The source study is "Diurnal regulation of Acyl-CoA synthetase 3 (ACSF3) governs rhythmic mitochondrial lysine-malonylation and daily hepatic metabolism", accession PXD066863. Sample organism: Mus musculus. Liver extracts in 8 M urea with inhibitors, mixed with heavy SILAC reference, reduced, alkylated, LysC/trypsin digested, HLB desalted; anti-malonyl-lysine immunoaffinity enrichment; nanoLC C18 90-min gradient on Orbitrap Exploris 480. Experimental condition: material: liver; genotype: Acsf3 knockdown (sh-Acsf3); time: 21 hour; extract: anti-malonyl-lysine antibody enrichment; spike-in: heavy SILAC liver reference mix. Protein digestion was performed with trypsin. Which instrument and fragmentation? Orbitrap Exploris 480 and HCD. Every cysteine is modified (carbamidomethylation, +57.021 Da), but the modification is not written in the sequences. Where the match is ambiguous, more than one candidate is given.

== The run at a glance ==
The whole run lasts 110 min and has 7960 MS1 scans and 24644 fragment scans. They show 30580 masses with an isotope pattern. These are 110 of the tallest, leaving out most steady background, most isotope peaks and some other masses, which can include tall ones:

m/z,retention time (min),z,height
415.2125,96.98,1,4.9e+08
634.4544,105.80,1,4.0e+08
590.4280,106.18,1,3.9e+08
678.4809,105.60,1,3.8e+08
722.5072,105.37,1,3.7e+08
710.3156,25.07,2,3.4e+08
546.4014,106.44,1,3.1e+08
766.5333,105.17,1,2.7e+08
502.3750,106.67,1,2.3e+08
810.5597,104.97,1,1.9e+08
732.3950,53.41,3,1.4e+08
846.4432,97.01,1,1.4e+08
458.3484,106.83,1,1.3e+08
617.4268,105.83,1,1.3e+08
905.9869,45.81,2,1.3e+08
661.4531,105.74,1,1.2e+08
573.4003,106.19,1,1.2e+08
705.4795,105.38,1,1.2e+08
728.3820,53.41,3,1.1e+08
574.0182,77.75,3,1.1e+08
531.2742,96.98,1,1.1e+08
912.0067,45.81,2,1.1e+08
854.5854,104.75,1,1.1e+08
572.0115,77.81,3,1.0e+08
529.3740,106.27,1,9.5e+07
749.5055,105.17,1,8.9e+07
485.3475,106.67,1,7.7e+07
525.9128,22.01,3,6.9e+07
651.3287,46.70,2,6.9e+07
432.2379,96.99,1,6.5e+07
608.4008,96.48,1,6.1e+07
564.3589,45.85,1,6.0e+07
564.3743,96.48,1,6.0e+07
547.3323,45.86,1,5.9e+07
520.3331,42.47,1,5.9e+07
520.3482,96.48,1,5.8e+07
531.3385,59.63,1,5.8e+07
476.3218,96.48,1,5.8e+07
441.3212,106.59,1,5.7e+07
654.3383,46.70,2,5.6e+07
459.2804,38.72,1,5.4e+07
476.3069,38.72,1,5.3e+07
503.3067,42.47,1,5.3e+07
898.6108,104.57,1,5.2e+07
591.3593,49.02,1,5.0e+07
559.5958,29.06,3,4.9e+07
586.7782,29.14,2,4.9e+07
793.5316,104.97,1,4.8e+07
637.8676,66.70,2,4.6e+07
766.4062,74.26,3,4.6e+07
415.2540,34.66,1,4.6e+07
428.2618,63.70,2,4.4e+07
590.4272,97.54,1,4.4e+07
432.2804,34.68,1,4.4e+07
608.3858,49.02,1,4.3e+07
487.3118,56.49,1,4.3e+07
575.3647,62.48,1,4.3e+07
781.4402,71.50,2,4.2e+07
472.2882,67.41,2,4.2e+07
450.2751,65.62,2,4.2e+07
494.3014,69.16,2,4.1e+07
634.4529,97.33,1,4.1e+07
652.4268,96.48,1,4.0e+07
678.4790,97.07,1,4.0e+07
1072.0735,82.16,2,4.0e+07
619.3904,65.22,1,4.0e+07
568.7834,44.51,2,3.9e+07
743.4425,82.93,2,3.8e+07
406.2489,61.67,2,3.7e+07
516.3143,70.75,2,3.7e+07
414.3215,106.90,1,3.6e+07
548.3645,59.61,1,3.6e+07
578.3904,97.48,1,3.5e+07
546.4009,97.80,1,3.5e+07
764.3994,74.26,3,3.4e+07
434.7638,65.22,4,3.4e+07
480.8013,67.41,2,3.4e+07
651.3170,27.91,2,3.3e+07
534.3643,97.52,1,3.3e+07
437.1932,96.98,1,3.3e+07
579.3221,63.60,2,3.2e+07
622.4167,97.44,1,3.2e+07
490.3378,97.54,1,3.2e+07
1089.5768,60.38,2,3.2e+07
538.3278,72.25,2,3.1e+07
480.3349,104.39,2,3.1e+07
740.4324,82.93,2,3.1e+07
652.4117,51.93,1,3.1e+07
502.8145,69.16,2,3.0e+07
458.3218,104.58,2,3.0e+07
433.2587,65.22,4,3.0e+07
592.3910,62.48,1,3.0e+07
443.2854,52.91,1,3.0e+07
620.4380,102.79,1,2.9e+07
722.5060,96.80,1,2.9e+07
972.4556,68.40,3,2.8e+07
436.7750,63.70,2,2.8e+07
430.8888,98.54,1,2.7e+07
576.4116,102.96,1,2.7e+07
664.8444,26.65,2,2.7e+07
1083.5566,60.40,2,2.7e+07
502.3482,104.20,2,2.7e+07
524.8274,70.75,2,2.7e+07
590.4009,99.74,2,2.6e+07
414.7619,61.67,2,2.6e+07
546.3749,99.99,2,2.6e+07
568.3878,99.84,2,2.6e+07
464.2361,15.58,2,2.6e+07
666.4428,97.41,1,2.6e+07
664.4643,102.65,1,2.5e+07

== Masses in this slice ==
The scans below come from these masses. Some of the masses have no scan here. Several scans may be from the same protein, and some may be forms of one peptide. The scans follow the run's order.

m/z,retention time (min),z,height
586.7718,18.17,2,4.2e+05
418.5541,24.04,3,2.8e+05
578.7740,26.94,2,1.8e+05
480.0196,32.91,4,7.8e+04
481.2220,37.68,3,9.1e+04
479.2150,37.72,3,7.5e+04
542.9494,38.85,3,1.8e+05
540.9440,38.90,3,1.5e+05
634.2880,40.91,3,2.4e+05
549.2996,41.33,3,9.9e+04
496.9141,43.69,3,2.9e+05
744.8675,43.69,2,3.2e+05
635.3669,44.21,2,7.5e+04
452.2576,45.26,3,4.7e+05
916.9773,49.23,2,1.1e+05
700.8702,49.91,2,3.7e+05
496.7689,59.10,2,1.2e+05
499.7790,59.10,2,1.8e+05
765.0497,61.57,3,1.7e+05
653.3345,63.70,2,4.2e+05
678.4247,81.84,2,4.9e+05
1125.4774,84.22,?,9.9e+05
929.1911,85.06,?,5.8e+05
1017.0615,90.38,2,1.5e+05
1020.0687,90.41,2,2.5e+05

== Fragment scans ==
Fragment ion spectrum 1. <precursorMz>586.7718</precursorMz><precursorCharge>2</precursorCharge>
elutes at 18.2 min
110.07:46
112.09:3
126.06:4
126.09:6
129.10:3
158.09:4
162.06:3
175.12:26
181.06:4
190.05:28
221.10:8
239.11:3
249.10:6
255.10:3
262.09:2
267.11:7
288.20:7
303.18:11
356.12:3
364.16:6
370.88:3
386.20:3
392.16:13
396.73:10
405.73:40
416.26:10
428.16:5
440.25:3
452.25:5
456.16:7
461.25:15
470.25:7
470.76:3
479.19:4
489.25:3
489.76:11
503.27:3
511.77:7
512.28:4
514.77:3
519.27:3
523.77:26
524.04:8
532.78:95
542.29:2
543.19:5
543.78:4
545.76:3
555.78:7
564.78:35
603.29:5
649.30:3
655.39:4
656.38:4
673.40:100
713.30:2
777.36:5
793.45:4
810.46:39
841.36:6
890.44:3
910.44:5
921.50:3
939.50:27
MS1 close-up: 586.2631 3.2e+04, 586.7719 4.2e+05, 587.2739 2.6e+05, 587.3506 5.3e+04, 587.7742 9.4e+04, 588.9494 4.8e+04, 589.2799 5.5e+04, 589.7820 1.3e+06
Peak assignments:
175.12 → y1 +R
288.20 → y2 +I
416.26 → y3 +Q
190.05 → b1 +(ac)-M(ox)
456.16 → b3 +EH
543.19 → b4 +S
158.09 → y1-NH3
255.10 → b2-CH4SO
392.16 → b3-CH4SO
479.19 → b4-CH4SO
162.06 → a1
428.16 → a3
110.07 → imm. H
112.09 → imm. R-NH3
Candidate peptides:
1. (ac)-M(ox)EHSK(mal)QIR (prob. 99%)
Source protein: Glycogen debranching enzyme (Agl, F8VPN4)

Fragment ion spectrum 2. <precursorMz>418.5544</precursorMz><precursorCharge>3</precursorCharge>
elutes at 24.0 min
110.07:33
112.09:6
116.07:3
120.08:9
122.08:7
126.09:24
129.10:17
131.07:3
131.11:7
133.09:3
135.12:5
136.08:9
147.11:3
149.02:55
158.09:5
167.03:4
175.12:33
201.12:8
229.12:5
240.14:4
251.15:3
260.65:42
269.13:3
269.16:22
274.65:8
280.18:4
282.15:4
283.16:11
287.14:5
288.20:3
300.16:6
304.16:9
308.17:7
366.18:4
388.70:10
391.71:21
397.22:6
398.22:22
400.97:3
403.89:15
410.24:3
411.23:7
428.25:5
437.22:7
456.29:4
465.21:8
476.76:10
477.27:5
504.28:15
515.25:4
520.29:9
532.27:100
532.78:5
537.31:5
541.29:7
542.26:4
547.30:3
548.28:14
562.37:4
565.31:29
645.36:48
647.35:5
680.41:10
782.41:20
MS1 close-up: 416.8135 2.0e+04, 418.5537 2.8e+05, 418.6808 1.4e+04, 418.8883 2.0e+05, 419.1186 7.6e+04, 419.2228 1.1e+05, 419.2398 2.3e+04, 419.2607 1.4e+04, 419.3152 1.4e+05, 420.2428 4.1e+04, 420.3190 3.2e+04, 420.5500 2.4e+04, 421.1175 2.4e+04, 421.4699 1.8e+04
Peak assignments:
175.12 → y1 +R
304.16 → y2 +E
532.27 → y4 +DL
645.36 → y5 +L
782.41 → y6 +H
391.71 → y6++
158.09 → y1-NH3
287.14 → y2-NH3
515.25 → y4-NH3
240.14 → b2-H2O
366.18 → int. HLD
110.07 → imm. H
112.09 → imm. R-NH3
Candidate peptides:
1. KEK(mal)HLDLER (prob. 50%)
2. K(mal)EKHLDLER (prob. 40%)
Source protein: Adenosine kinase (Adk, P55264)

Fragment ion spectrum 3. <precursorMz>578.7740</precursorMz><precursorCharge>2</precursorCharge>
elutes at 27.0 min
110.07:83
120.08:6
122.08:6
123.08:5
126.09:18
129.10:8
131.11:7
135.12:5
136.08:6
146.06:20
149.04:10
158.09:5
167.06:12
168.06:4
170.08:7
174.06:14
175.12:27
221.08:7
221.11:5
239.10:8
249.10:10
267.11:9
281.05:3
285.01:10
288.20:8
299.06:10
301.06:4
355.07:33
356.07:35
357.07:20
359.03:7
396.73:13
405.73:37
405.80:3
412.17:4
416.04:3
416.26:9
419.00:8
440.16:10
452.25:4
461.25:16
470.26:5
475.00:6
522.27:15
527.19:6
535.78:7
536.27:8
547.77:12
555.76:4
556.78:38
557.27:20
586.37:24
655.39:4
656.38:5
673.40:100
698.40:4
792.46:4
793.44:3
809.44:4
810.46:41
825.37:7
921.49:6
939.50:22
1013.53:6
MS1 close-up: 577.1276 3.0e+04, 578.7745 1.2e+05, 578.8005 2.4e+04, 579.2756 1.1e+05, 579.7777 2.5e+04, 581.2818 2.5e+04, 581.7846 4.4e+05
Compared with scan 1, the neutral mass is about 16.00 Da lighter. The peaks in common include that scan's y1, y2 and y3. Moved by the same mass: scan 1's b1 to 174.06, b3 to 440.16, b4 to 527.19.
Peak assignments:
175.12 → y1 +R
288.20 → y2 +I
416.26 → y3 +Q
174.06 → b1 +(ac)-M
440.16 → b3 +EH
527.19 → b4 +S
158.09 → y1-NH3
146.06 → a1
412.17 → a3
110.07 → imm. H
Candidate peptides:
1. (ac)-MEHSK(mal)QIR (prob. 99%)
Source protein: Glycogen debranching enzyme (Agl, F8VPN4)

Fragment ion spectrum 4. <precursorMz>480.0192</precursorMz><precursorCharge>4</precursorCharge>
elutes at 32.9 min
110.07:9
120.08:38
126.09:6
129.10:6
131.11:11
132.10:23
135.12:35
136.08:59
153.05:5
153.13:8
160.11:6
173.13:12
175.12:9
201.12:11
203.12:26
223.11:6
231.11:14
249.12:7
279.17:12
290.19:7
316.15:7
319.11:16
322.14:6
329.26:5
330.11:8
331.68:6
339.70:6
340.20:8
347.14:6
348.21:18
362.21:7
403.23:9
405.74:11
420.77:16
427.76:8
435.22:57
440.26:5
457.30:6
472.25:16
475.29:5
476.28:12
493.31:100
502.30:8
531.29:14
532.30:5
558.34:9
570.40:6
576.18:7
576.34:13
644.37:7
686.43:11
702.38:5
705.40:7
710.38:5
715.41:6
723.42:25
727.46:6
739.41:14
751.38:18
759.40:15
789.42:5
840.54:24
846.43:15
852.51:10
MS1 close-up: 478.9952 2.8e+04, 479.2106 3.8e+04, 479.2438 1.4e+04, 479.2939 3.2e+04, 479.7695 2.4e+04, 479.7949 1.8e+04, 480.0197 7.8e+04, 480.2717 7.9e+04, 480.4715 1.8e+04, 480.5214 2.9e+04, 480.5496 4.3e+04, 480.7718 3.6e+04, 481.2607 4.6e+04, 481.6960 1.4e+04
Peak assignments:
153.13 → y1 +K(+6)
290.19 → y2 +H
739.41 → y6
852.51 → y7 +L
710.38 → y12++
135.12 → y1-H2O
223.11 → a2
110.07 → imm. H
136.08 → imm. Y
Candidate peptides:
1. YSLK(+6)PNDQILAEDK(+6)HK(+6) (prob. 40%)
Source protein: Adenosine kinase (Adk, P55264), if the peptide is right

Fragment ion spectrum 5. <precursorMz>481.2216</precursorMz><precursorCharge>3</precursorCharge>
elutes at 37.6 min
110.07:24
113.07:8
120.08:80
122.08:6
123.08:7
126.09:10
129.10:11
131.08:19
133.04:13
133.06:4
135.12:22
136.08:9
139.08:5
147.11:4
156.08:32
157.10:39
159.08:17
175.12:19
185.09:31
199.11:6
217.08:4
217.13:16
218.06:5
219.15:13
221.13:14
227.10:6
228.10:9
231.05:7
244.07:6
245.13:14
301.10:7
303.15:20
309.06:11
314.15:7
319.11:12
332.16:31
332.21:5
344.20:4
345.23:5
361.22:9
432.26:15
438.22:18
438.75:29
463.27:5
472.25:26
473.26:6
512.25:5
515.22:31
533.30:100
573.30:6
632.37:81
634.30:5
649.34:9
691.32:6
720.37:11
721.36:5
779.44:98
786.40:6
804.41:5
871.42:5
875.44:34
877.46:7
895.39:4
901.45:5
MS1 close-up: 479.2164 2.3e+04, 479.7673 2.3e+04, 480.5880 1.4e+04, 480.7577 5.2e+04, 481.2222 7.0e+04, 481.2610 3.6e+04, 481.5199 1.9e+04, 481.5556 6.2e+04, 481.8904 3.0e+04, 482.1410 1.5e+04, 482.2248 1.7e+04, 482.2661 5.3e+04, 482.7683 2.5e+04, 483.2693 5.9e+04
Peak assignments:
156.08 → y1 +H
303.15 → y2 +F
515.22 → y4 +PD
649.34 → y5 +K(+6)
875.44 → y7 +PE
438.22 → y7++
159.08 → b2 +TG
319.11 → b3 +C
301.10 → b3-H2O
131.08 → a2
361.22 → int. PEK(+6)
720.37 → int. PEK(+6)PDF
110.07 → imm. H
120.08 → imm. F
133.04 → imm. C(cam)
Candidate peptides:
1. TGCTFPEK(+6)PDFH (prob. 99%)
Source protein: Adenosine kinase (Adk, P55264)

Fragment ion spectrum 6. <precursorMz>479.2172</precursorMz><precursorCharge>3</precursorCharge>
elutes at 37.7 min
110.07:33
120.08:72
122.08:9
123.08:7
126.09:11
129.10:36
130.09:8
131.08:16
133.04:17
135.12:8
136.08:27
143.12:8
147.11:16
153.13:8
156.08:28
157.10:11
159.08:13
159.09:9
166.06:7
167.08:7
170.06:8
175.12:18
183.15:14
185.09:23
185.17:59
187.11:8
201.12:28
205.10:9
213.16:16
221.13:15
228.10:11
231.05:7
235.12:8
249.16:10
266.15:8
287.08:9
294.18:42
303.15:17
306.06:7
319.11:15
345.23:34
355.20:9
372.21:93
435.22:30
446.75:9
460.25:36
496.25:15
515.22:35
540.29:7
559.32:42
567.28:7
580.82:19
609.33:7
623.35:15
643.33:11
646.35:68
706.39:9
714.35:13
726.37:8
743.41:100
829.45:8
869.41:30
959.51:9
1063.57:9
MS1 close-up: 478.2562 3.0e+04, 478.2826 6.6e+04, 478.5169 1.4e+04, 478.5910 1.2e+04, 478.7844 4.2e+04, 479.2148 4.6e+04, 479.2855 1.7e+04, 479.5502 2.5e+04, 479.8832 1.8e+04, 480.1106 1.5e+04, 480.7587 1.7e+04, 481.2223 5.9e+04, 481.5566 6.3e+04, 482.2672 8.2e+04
Against scan 5, this peptide measures about 6.01 Da lighter. Shared peaks include scan 5's b2, b3, y1, y2 and y4. Moved by the same mass, divided by the ion's charge: scan 5's y5 to 643.33, y7 to 869.41, y7++ to 435.22.
Peak assignments:
156.08 → y1 +H
303.15 → y2 +F
515.22 → y4 +PD
643.33 → y5 +K
869.41 → y7 +PE
435.22 → y7++
159.08 → b2 +TG
319.11 → b3 +C
131.08 → a2
355.20 → int. PEK
714.35 → int. PEKPDF
110.07 → imm. H
120.08 → imm. F
133.04 → imm. C(cam)
Candidate peptides:
1. TGCTFPEKPDFH (prob. 99%)
Source protein: Adenosine kinase (Adk, P55264)

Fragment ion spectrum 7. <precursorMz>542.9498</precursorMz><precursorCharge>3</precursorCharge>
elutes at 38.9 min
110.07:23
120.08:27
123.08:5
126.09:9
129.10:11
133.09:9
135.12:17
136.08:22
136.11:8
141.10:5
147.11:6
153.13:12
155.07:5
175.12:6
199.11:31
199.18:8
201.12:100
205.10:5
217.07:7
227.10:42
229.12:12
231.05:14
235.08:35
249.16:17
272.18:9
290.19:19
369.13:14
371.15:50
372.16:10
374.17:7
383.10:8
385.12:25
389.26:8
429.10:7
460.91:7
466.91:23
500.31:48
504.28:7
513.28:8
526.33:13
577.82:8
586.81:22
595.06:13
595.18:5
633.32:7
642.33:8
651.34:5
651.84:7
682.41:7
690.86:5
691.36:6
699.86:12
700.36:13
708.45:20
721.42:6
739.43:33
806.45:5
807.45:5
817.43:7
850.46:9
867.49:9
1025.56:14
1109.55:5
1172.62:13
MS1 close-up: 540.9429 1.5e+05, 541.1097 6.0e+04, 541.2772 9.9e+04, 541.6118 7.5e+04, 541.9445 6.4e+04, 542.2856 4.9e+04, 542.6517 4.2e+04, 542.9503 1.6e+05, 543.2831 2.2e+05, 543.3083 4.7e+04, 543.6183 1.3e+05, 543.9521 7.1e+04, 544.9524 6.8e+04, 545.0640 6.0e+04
Peak assignments:
153.13 → y1 +K(+6)
290.19 → y2 +H
389.26 → y3 +V
526.33 → y4 +H
682.41 → y6 +GV
739.43 → y7 +G
867.49 → y8 +Q
1025.56 → y10 +GT
513.28 → y10++
1172.62 → y11 +F
586.81 → y11++
651.34 → y12++ +E
699.86 → y13++ +P
466.91 → y13+++
229.12 → b2 +DL
135.12 → y1-H2O
136.11 → y1-NH3
272.18 → y2-H2O
850.46 → y8-NH3
504.28 → y10-H2O++
577.82 → y11-H2O++
642.33 → y12-H2O++
690.86 → y13-H2O++
691.36 → y13-NH3++
201.12 → a2
199.11 → int. PE-CO
205.10 → int. FG
227.10 → int. PE
374.17 → int. PEF
110.07 → imm. H
120.08 → imm. F
651.84 → y12++ isotope
700.36 → y13++ isotope
Candidate peptides:
1. DLPEFGTQGGVHVHK(+6) (prob. 99%)
Source protein: Xylulose kinase (Xylb, Q3TNA1)

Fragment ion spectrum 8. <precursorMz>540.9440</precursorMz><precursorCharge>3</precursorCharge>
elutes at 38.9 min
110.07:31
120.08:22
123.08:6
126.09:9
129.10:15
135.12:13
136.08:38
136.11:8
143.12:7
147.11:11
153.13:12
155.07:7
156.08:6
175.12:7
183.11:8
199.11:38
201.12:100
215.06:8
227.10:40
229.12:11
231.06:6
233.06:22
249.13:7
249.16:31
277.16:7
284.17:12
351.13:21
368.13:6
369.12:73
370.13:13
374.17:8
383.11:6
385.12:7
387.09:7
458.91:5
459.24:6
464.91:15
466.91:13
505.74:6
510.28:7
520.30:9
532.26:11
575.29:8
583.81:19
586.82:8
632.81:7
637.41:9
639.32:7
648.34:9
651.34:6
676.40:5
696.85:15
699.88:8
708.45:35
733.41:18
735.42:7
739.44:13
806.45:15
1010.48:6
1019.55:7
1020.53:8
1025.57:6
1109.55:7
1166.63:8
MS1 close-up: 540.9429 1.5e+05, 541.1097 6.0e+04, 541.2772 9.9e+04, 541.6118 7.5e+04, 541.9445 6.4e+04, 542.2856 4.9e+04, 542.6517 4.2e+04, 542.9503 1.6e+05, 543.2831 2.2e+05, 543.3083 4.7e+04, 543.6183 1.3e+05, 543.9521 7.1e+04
Relative to scan 7, this peptide measures about 6.02 Da lighter. Recurring here: scan 7's b2. Moved by the same mass: that scan's y1 to 147.11, y2 to 284.17, y4 to 520.30, y6 to 676.40, y7 to 733.41.
Peak assignments:
147.11 → y1 +K
284.17 → y2 +H
520.30 → y4 +HV
676.40 → y6 +GV
733.41 → y7 +G
1019.55 → y10 +GTQ
510.28 → y10++
1166.63 → y11 +F
583.81 → y11++
648.34 → y12++ +E
696.85 → y13++ +P
464.91 → y13+++
229.12 → b2 +DL
129.10 → y1-H2O
575.29 → y11-NH3++
639.32 → y12-H2O++
201.12 → a2
374.17 → int. PEF
110.07 → imm. H
120.08 → imm. F
Candidate peptides:
1. DLPEFGTQGGVHVHK (prob. 99%)
Source protein: Xylulose kinase (Xylb, Q3TNA1)

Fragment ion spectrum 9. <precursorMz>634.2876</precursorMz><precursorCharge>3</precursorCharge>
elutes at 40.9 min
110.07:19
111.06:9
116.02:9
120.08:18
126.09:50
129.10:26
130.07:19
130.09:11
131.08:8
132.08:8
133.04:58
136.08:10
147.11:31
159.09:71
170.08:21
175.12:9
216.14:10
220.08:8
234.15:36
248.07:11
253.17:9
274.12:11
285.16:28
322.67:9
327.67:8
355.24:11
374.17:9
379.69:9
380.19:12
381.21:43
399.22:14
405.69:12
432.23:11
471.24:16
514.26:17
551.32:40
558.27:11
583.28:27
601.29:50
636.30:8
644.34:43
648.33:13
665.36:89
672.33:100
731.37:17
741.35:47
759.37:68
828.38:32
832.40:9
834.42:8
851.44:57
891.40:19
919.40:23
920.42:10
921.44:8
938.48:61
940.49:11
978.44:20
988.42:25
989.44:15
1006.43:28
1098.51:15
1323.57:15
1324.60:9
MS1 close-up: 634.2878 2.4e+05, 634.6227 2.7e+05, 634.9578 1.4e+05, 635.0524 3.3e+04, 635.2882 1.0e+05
Peak assignments:
147.11 → y1 +K
234.15 → y2 +S
381.21 → y3 +F
514.26 → b4
601.29 → b5 +S
672.33 → b6 +A
759.37 → b7 +S
380.19 → b7++
919.40 → b8 +C
1006.43 → b9 +S
129.10 → y1-H2O
130.09 → y1-NH3
216.14 → y2-H2O
253.17 → b2-NH3
583.28 → b5-H2O
327.67 → b6-H2O++
741.35 → b7-H2O
988.42 → b9-H2O
644.34 → a6
731.37 → a7
891.40 → a8
220.08 → int. SC-CO
248.07 → int. SC
274.12 → int. SW
120.08 → imm. F
133.04 → imm. C(cam)
159.09 → imm. W
Candidate peptides:
1. IRDESASCSWNK(mal)FSK (prob. 99%)
Source protein: Xylulose kinase (Xylb, Q3TNA1)

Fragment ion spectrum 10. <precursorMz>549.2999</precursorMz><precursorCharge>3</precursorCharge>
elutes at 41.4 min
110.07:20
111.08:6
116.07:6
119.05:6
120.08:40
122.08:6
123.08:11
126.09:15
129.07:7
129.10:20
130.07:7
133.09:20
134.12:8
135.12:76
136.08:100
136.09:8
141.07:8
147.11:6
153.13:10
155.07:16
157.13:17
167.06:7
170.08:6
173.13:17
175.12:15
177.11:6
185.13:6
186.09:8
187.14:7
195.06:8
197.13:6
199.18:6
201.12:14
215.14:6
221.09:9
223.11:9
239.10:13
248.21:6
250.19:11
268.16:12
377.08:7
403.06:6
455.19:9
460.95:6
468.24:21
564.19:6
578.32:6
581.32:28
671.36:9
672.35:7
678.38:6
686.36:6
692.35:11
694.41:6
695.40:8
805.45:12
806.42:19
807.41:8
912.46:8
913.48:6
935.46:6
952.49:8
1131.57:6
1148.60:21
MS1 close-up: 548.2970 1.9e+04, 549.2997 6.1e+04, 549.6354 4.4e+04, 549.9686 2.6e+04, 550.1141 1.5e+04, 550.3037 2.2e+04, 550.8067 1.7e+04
Peak assignments:
153.13 → y1 +K(+6)
268.16 → y2 +D
468.24 → y4 +AE
581.32 → y5 +L
694.41 → y6 +I
1148.60 → y10
952.49 → b8
135.12 → y1-H2O
805.45 → y7-NH3
1131.57 → y10-NH3
806.42 → b7-H2O
807.41 → b7-NH3
935.46 → b8-NH3
223.11 → a2
455.19 → int. PNDQ
136.08 → imm. Y
Candidate peptides:
1. YSLK(+6)PNDQILAEDK(+6) (prob. 90%)
Source protein: Adenosine kinase (Adk, P55264)

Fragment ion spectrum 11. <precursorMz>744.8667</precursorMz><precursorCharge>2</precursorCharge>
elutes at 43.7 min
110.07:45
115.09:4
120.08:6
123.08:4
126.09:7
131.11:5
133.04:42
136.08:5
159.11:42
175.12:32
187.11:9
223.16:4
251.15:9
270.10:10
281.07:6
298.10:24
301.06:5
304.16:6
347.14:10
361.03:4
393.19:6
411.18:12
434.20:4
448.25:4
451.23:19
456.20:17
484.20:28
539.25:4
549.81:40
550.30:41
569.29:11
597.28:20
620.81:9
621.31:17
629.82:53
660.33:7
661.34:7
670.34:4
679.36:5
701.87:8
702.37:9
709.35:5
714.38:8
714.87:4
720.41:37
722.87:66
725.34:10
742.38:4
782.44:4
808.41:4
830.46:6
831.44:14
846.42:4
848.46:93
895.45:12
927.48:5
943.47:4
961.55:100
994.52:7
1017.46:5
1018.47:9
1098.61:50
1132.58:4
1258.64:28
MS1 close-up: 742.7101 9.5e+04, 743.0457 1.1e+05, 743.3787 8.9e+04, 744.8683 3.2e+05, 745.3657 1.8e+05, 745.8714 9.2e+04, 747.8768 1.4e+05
Peak assignments:
175.12 → y1 +R
304.16 → y2 +E
451.23 → y3 +F
550.30 → y4 +V
187.11 → b2 +SV
347.14 → b3 +C
484.20 → b4 +H
597.28 → b5 +L
725.34 → b6 +Q
434.20 → y3-NH3
159.11 → a2
456.20 → a4
569.29 → a5
411.18 → int. CHL
110.07 → imm. H
120.08 → imm. F
133.04 → imm. C(cam)
Candidate peptides:
1. SVCHLQK(mal)VFER (prob. 99%)
Source protein: Annexin A2 (Anxa2, P07356)

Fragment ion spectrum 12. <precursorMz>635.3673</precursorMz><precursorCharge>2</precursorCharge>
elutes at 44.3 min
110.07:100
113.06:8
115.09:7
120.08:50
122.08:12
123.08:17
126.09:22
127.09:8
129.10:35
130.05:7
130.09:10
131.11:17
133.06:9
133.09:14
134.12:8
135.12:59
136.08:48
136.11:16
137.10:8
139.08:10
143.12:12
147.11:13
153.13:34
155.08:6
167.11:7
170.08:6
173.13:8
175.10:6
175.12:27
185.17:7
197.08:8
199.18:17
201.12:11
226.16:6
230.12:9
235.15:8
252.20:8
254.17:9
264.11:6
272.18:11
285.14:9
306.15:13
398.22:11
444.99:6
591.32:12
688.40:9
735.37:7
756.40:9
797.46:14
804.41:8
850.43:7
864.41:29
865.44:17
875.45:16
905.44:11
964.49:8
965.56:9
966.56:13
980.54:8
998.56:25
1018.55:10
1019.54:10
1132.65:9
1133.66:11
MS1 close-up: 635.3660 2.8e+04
Peak assignments:
153.13 → y1 +K(+6)
252.20 → y2 +V
998.56 → y8
1132.65 → y9 +K(+6)
272.18 → b2 +HK(+6)
905.44 → b7
1018.55 → b8 +L
135.12 → y1-H2O
136.11 → y1-NH3
980.54 → y8-H2O
254.17 → b2-H2O
110.07 → imm. H
120.08 → imm. F
1133.66 → y9 isotope
Candidate peptides:
1. HK(+6)ELFDELVK(+6) (prob. 99%)
Source protein: Adenosine kinase (Adk, P55264)

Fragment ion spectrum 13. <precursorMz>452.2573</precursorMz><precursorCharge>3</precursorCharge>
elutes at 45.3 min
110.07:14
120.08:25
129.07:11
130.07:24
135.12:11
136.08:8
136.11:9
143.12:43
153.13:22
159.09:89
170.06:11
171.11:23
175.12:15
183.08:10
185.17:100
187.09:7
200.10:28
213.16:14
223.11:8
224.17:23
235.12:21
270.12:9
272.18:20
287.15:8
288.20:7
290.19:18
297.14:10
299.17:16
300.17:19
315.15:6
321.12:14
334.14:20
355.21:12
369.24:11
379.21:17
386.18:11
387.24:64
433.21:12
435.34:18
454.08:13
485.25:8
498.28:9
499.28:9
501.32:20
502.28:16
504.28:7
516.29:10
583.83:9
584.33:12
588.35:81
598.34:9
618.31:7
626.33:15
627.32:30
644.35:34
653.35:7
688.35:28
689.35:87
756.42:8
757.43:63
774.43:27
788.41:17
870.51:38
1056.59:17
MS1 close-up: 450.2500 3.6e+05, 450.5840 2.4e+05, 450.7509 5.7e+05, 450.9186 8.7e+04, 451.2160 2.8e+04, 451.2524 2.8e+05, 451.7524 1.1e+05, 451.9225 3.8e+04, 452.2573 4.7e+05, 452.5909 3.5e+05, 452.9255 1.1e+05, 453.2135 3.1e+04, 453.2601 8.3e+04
Peak assignments:
153.13 → y1 +K(+6)
290.19 → y2 +H
387.24 → y3 +P
516.29 → y4 +E
644.35 → y5 +Q
757.43 → y6 +I
870.51 → y7 +L
1056.59 → y8 +W
171.11 → b2 +VA
299.17 → b3 +Q
485.25 → b4 +W
598.34 → b5 +L
135.12 → y1-H2O
136.11 → y1-NH3
369.24 → y3-H2O
498.28 → y4-H2O
626.33 → y5-H2O
627.32 → y5-NH3
583.83 → y9-H2O++
143.12 → a2
386.18 → int. AQW
110.07 → imm. H
159.09 → imm. W
584.33 → y9-H2O++ isotope
Candidate peptides:
1. VAQWLIQEPHK(+6) (prob. 99%)
Source protein: Adenosine kinase (Adk, P55264)

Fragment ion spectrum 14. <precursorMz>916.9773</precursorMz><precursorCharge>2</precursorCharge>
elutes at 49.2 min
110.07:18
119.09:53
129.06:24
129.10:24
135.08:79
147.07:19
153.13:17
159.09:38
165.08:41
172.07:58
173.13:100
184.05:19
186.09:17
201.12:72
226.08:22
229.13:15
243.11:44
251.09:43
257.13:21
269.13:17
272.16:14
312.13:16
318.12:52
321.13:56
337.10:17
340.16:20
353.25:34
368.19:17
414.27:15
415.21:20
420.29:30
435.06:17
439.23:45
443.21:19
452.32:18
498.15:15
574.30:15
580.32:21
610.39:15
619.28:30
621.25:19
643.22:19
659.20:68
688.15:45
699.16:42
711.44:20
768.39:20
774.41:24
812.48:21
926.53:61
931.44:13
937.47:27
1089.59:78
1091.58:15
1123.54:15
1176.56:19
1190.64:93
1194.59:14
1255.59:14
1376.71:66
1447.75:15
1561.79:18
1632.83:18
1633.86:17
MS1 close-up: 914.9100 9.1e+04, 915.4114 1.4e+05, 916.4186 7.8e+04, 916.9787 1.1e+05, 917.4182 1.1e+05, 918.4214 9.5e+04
Peak assignments:
153.13 → y1 +K(+6)
353.25 → y3 +TV
452.32 → y4 +V
610.39 → y6 +SA
711.44 → y7 +T
812.48 → y8 +T
926.53 → y9 +N
1089.59 → y10 +Y
1190.64 → y11 +T
1376.71 → y12 +W
1447.75 → y13 +A
1561.79 → y15 +GG
1632.83 → y16 +A
201.12 → b2 +TV
272.16 → b3 +A
368.19 → b5-H2O
439.23 → b6-H2O
173.13 → a2
186.09 → int. AGG
257.13 → int. AGGA
159.09 → imm. W
Candidate peptides:
1. TVAGGAWTYNTTSAVTVK(+6) (prob. 99%)
Source protein: Large ribosomal subunit protein eL43 (Rpl37a, P61514)

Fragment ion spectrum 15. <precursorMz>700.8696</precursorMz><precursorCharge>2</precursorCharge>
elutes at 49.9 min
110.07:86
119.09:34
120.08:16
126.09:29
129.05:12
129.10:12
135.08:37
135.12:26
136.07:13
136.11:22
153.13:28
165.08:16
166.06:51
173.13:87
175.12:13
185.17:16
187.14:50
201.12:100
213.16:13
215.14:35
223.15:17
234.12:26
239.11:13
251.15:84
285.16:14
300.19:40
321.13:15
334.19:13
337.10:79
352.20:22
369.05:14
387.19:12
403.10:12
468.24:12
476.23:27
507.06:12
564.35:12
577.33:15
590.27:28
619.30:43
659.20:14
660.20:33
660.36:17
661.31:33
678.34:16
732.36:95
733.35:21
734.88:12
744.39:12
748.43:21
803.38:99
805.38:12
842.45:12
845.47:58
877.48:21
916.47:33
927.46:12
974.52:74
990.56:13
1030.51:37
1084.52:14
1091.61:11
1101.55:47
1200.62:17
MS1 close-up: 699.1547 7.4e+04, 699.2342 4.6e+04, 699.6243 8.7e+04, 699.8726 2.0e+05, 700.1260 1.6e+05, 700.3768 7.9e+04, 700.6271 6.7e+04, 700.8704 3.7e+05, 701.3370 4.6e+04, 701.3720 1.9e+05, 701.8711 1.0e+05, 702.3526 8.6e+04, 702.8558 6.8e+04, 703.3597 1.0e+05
Peak assignments:
153.13 → y1 +K(+6)
476.23 → y3 +CY
590.27 → y4 +N
661.31 → y5 +A
803.38 → y7 +AA
916.47 → y8 +L
1030.51 → y9 +N
1101.55 → y10 +A
1200.62 → y11 +V
201.12 → b2 +SL
300.19 → b3 +V
135.12 → y1-H2O
136.11 → y1-NH3
1084.52 → y10-NH3
468.24 → b5-NH3
173.13 → a2
285.16 → int. VAN
136.07 → imm. Y
Candidate peptides:
1. SLVANLAAANCYK(+6) (prob. 99%)
Source protein: Adenosine kinase (Adk, P55264)

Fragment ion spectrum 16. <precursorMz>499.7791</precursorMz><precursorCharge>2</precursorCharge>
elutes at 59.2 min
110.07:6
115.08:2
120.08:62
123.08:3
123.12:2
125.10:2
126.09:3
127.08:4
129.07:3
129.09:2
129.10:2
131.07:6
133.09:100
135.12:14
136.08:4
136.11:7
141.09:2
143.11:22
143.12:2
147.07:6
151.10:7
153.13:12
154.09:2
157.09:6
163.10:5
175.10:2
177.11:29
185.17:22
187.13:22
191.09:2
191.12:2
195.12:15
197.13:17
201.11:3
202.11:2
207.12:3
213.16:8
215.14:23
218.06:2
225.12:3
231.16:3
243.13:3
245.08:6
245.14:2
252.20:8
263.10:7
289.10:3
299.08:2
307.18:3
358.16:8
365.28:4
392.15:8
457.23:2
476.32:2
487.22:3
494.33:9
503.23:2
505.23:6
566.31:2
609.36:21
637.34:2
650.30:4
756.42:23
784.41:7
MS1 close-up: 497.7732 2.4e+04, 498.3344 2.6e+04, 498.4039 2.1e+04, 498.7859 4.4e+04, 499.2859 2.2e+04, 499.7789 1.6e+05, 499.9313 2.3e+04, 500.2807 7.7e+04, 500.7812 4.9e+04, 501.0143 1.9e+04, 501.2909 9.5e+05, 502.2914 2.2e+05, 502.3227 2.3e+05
Peak assignments:
153.13 → y1 +K(+6)
252.20 → y2 +V
365.28 → y3 +L
494.33 → y4 +E
609.36 → y5 +D
756.42 → y6 +F
243.13 → b2 +EL
505.23 → b4 +FD
135.12 → y1-H2O
136.11 → y1-NH3
476.32 → y4-H2O
225.12 → b2-H2O
487.22 → b4-H2O
215.14 → a2
358.16 → int. DEL
392.15 → int. FDE
457.23 → int. DELV
120.08 → imm. F
Candidate peptides:
1. ELFDELVK(+6) (prob. 99%)
Source protein: Adenosine kinase (Adk, P55264)

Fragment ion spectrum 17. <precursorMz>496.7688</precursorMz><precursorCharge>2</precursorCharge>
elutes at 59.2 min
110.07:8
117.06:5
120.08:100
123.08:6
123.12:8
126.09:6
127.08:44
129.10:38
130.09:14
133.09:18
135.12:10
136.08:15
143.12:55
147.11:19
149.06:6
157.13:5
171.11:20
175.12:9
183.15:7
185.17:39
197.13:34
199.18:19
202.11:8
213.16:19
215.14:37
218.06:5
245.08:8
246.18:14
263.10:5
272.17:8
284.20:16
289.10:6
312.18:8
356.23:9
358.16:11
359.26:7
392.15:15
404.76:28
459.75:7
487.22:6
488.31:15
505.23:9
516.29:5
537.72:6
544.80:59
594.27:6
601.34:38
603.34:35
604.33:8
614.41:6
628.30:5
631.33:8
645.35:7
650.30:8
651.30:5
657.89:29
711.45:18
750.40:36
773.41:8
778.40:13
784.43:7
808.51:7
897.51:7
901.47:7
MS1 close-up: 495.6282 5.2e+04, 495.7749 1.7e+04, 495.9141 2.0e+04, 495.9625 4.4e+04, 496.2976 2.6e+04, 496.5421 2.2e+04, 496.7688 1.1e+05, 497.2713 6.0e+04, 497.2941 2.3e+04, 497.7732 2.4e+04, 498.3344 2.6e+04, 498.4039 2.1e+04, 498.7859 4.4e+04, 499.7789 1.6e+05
Compared with scan 16, the neutral mass is about 6.02 Da lighter. Recurring here: scan 16's b4. Moved by the same mass: scan 16's y1 to 147.11, y2 to 246.18, y3 to 359.26, y4 to 488.31, y5 to 603.34.
Peak assignments:
147.11 → y1 +K
246.18 → y2 +V
359.26 → y3 +L
488.31 → y4 +E
603.34 → y5 +D
750.40 → y6 +F
505.23 → b4
129.10 → y1-H2O
130.09 → y1-NH3
487.22 → b4-H2O
215.14 → a2
358.16 → int. DEL
392.15 → int. FDE
120.08 → imm. F
Candidate peptides:
1. ELFDELVK (prob. 99%)
Source protein: Adenosine kinase (Adk, P55264)

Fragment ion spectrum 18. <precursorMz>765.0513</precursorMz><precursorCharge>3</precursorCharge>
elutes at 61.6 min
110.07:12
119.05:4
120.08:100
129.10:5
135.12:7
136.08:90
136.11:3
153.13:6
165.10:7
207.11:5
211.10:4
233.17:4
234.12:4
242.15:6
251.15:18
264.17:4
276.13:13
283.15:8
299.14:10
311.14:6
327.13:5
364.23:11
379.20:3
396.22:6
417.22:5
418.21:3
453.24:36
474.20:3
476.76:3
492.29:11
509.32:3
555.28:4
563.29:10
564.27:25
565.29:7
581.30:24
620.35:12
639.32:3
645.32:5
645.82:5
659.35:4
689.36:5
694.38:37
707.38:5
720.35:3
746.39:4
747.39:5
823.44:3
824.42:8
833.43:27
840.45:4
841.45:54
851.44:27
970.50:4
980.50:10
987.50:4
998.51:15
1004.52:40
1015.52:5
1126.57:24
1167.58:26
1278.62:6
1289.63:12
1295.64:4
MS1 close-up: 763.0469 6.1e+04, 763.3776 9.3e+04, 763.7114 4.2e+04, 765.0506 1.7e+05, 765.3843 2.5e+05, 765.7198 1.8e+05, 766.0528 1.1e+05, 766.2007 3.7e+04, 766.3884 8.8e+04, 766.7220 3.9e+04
Peak assignments:
153.13 → y1 +K(+6)
396.22 → y3 +NE
453.24 → y4 +G
581.30 → y5 +Q
694.38 → y6 +L
841.45 → y7 +F
1004.52 → y8 +Y
1167.58 → y9 +Y
1295.64 → y10 +Q
251.15 → b2 +LH
364.23 → b3 +L
492.29 → b4 +Q
620.35 → b5 +Q
707.38 → b6 +S
851.44 → b8 +GS
998.51 → b9 +F
1126.57 → b10 +Q
1289.63 → b11 +Y
645.32 → b11++
135.12 → y1-H2O
136.11 → y1-NH3
264.17 → y2-H2O
563.29 → y5-H2O
564.27 → y5-NH3
823.44 → y7-H2O
824.42 → y7-NH3
1278.62 → y10-NH3
639.32 → y10-H2O++
746.39 → b7-H2O
747.39 → b7-NH3
833.43 → b8-H2O
417.22 → b8-H2O++
980.50 → b9-H2O
242.15 → int. LQ
276.13 → int. FQ
283.15 → int. YF-CO
311.14 → int. YF
474.20 → int. YYF
110.07 → imm. H
120.08 → imm. F
136.08 → imm. Y
645.82 → b11++ isotope
Candidate peptides:
1. LHLQQSGSFQYYFLQGNEK(+6) (prob. 99%)
Source protein: Glycogen debranching enzyme (Agl, F8VPN4)

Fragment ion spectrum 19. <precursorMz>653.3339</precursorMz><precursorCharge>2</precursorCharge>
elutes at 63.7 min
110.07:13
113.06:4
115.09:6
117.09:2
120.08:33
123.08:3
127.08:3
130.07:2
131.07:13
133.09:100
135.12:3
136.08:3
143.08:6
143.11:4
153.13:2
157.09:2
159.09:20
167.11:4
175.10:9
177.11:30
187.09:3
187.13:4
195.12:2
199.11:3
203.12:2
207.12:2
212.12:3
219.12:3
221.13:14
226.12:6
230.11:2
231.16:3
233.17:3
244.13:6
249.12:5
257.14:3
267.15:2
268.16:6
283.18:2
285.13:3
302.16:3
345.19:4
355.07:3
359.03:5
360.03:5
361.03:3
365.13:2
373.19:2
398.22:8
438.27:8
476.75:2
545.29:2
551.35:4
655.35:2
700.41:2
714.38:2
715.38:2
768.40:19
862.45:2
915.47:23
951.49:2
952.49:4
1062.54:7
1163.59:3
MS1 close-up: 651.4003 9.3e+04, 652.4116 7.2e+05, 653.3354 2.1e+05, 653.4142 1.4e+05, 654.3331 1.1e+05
Peak assignments:
153.13 → y1 +K(+6)
268.16 → y2 +D
438.27 → y4 +GI
551.35 → y5 +I
768.40 → y7 +GC
915.47 → y8 +F
1062.54 → y9 +F
1163.59 → y10 +T
143.08 → b2 +AA
244.13 → b3 +T
135.12 → y1-H2O
226.12 → b3-H2O
373.19 → b4-H2O
115.09 → a2
365.13 → int. FGC
120.08 → imm. F
Candidate peptides:
1. AATFFGCIGIDK(+6) (prob. 99%)
Source protein: Adenosine kinase (Adk, P55264)

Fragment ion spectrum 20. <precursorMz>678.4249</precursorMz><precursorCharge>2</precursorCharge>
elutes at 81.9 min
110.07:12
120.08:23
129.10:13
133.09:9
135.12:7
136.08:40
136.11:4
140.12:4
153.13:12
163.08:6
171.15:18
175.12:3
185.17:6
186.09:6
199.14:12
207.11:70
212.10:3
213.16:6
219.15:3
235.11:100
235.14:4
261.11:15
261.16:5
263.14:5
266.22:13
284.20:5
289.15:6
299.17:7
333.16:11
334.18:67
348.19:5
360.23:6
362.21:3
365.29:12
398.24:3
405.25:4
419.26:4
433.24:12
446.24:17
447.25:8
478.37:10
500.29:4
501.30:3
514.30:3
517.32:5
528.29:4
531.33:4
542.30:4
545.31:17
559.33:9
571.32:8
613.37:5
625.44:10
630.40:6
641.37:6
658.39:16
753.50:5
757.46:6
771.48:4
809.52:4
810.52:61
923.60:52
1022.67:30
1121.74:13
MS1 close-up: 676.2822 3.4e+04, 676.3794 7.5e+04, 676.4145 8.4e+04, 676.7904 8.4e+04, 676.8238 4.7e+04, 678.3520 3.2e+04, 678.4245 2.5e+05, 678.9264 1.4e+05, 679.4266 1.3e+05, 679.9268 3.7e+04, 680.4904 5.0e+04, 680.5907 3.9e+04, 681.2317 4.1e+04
Peak assignments:
153.13 → y1 +K(+6)
266.22 → y2 +L
365.29 → y3 +V
478.37 → y4 +L
625.44 → y5 +F
753.50 → y6 +Q
810.52 → y7 +G
923.60 → y8 +L
1022.67 → y9 +V
1121.74 → y10 +V
235.11 → b2 +AY
334.18 → b3 +V
433.24 → b4 +V
135.12 → y1-H2O
136.11 → y1-NH3
207.11 → a2
405.25 → a4
171.15 → int. VV-CO
185.17 → int. VL-CO
186.09 → int. GQ
199.14 → int. VV
213.16 → int. VL
261.16 → int. FL
263.14 → int. YV
299.17 → int. LGQ
333.16 → int. GQF
360.23 → int. FLV
362.21 → int. YVV
398.24 → int. VLGQ
446.24 → int. LGQF
120.08 → imm. F
136.08 → imm. Y
Candidate peptides:
1. AYVVLGQFLVLK(+6) (prob. 99%)
Source protein: Barrier-to-autointegration factor (Banf1, O54962)

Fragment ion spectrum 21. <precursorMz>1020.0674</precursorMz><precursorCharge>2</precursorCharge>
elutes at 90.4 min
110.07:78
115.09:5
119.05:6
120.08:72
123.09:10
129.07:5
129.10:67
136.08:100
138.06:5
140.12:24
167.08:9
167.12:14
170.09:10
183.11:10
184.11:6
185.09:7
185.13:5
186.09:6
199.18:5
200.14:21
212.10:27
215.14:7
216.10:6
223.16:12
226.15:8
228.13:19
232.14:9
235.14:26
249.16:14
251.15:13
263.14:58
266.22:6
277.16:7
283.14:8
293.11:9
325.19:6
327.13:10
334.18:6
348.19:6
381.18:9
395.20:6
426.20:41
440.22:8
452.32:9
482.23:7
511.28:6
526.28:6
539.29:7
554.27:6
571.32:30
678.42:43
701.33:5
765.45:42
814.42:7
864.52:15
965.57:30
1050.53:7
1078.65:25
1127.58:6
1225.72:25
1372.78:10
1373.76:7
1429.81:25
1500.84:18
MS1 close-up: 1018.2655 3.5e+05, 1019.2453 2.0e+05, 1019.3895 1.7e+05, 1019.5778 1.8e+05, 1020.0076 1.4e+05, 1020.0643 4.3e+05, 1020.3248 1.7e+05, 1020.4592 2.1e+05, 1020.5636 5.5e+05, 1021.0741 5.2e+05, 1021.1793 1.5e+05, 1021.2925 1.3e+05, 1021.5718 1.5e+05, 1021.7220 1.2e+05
Peak assignments:
266.22 → y2 +LK(+6)
452.32 → y4 +SV
678.42 → y6 +PE
765.45 → y7 +S
864.52 → y8 +V
965.57 → y9 +T
1078.65 → y10 +L
1225.72 → y11 +F
1372.78 → y12 +F
1429.81 → y13 +G
1500.84 → y14 +A
263.14 → b2 +VY
426.20 → b3 +Y
539.29 → b4 +I
814.42 → b7 +AGF
235.14 → a2
129.07 → int. AG
167.08 → int. SP-H2O
185.09 → int. SP
185.13 → int. IA
215.14 → int. LT
249.16 → int. YI-CO
277.16 → int. YI
327.13 → int. YY
348.19 → int. YIA
120.08 → imm. F
136.08 → imm. Y
Candidate peptides:
1. VYYIAGFFLTVSPESVLK(+6) (prob. 99%)
Source protein: Adenosine kinase (Adk, P55264)

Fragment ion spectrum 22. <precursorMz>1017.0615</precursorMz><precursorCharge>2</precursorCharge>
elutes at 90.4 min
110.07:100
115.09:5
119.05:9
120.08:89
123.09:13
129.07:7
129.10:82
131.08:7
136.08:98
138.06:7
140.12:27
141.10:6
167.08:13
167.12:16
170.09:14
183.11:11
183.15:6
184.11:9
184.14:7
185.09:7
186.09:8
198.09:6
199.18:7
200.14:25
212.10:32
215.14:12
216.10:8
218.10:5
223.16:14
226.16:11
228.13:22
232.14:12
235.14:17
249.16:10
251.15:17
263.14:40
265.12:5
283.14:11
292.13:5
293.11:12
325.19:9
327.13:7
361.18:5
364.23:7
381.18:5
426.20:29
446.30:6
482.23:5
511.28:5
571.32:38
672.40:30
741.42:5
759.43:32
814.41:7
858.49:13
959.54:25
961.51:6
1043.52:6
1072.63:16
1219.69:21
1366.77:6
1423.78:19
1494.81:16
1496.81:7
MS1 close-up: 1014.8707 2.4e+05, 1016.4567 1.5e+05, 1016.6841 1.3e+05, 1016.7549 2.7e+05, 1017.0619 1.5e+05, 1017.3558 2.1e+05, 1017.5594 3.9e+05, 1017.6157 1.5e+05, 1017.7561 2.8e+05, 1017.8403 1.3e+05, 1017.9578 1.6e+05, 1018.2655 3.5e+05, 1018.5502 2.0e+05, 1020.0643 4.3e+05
Against scan 21, this peptide measures about 6.01 Da lighter. Recurring here: scan 21's b2, b3 and b7. Moved by the same mass: scan 21's y4 to 446.30, y6 to 672.40, y7 to 759.43, y8 to 858.49, y9 to 959.54.
Peak assignments:
446.30 → y4
672.40 → y6 +PE
759.43 → y7 +S
858.49 → y8 +V
959.54 → y9 +T
1072.63 → y10 +L
1219.69 → y11 +F
1366.77 → y12 +F
1423.78 → y13 +G
1494.81 → y14 +A
263.14 → b2 +VY
426.20 → b3 +Y
814.41 → b7
129.10 → y1-H2O
741.42 → y7-H2O
235.14 → a2
129.07 → int. AG
167.08 → int. SP-H2O
185.09 → int. SP
215.14 → int. LT
327.13 → int. YY
120.08 → imm. F
136.08 → imm. Y
Candidate peptides:
1. VYYIAGFFLTVSPESVLK (prob. 90%)
Source protein: Adenosine kinase (Adk, P55264)

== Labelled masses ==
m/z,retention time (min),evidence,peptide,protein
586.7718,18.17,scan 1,(ac)-M(ox)EHSK(mal)QIR,Agl
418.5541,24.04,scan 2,KEK(mal)HLDLER (site uncertain),Adk
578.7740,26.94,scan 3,(ac)-MEHSK(mal)QIR,Agl
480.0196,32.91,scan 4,YSLK(+6)PNDQILAEDK(+6)HK(+6) (only a guess),"Adk, if the peptide is right"
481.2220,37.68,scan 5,TGCTFPEK(+6)PDFH,Adk
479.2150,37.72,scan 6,TGCTFPEKPDFH,Adk
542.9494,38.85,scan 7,DLPEFGTQGGVHVHK(+6),Xylb
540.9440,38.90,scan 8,DLPEFGTQGGVHVHK,Xylb
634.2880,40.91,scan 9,IRDESASCSWNK(mal)FSK,Xylb
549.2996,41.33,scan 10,YSLK(+6)PNDQILAEDK(+6),Adk
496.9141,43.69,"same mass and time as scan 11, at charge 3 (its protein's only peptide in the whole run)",SVCHLQK(mal)VFER,Anxa2 (rests on one peptide)
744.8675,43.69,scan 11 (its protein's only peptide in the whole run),SVCHLQK(mal)VFER,Anxa2 (rests on one peptide)
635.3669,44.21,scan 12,HK(+6)ELFDELVK(+6),Adk
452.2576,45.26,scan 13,VAQWLIQEPHK(+6),Adk
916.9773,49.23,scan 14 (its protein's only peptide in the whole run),TVAGGAWTYNTTSAVTVK(+6),Rpl37a (rests on one peptide)
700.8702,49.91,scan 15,SLVANLAAANCYK(+6),Adk
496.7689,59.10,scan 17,ELFDELVK,Adk
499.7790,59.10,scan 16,ELFDELVK(+6),Adk
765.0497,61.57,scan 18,LHLQQSGSFQYYFLQGNEK(+6),Agl
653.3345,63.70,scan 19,AATFFGCIGIDK(+6),Adk
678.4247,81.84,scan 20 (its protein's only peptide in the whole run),AYVVLGQFLVLK(+6),Banf1 (rests on one peptide)
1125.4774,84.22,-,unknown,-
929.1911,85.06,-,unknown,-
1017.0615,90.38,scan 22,VYYIAGFFLTVSPESVLK,Adk
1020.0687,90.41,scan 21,VYYIAGFFLTVSPESVLK(+6),Adk

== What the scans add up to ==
- Scans 1, 3 and 18: 2 peptides of Glycogen debranching enzyme (Agl, F8VPN4). These scans cover residues 1-8 and 83-101 of its 1532 residues.
- Scans 2, 5, 6, 10, 12, 13, 15, 16, 17, 19, 21 and 22: 9 peptides of Adenosine kinase (Adk, P55264). These scans cover residues 47-70, 88-110, 149-170, 180-197 and 350-361 of its 361 residues. Scan 4 may belong here too.
- Scans 7, 8 and 9: 2 peptides of Xylulose kinase (Xylb, Q3TNA1). These scans cover residues 57-71 and 361-375 of its 551 residues.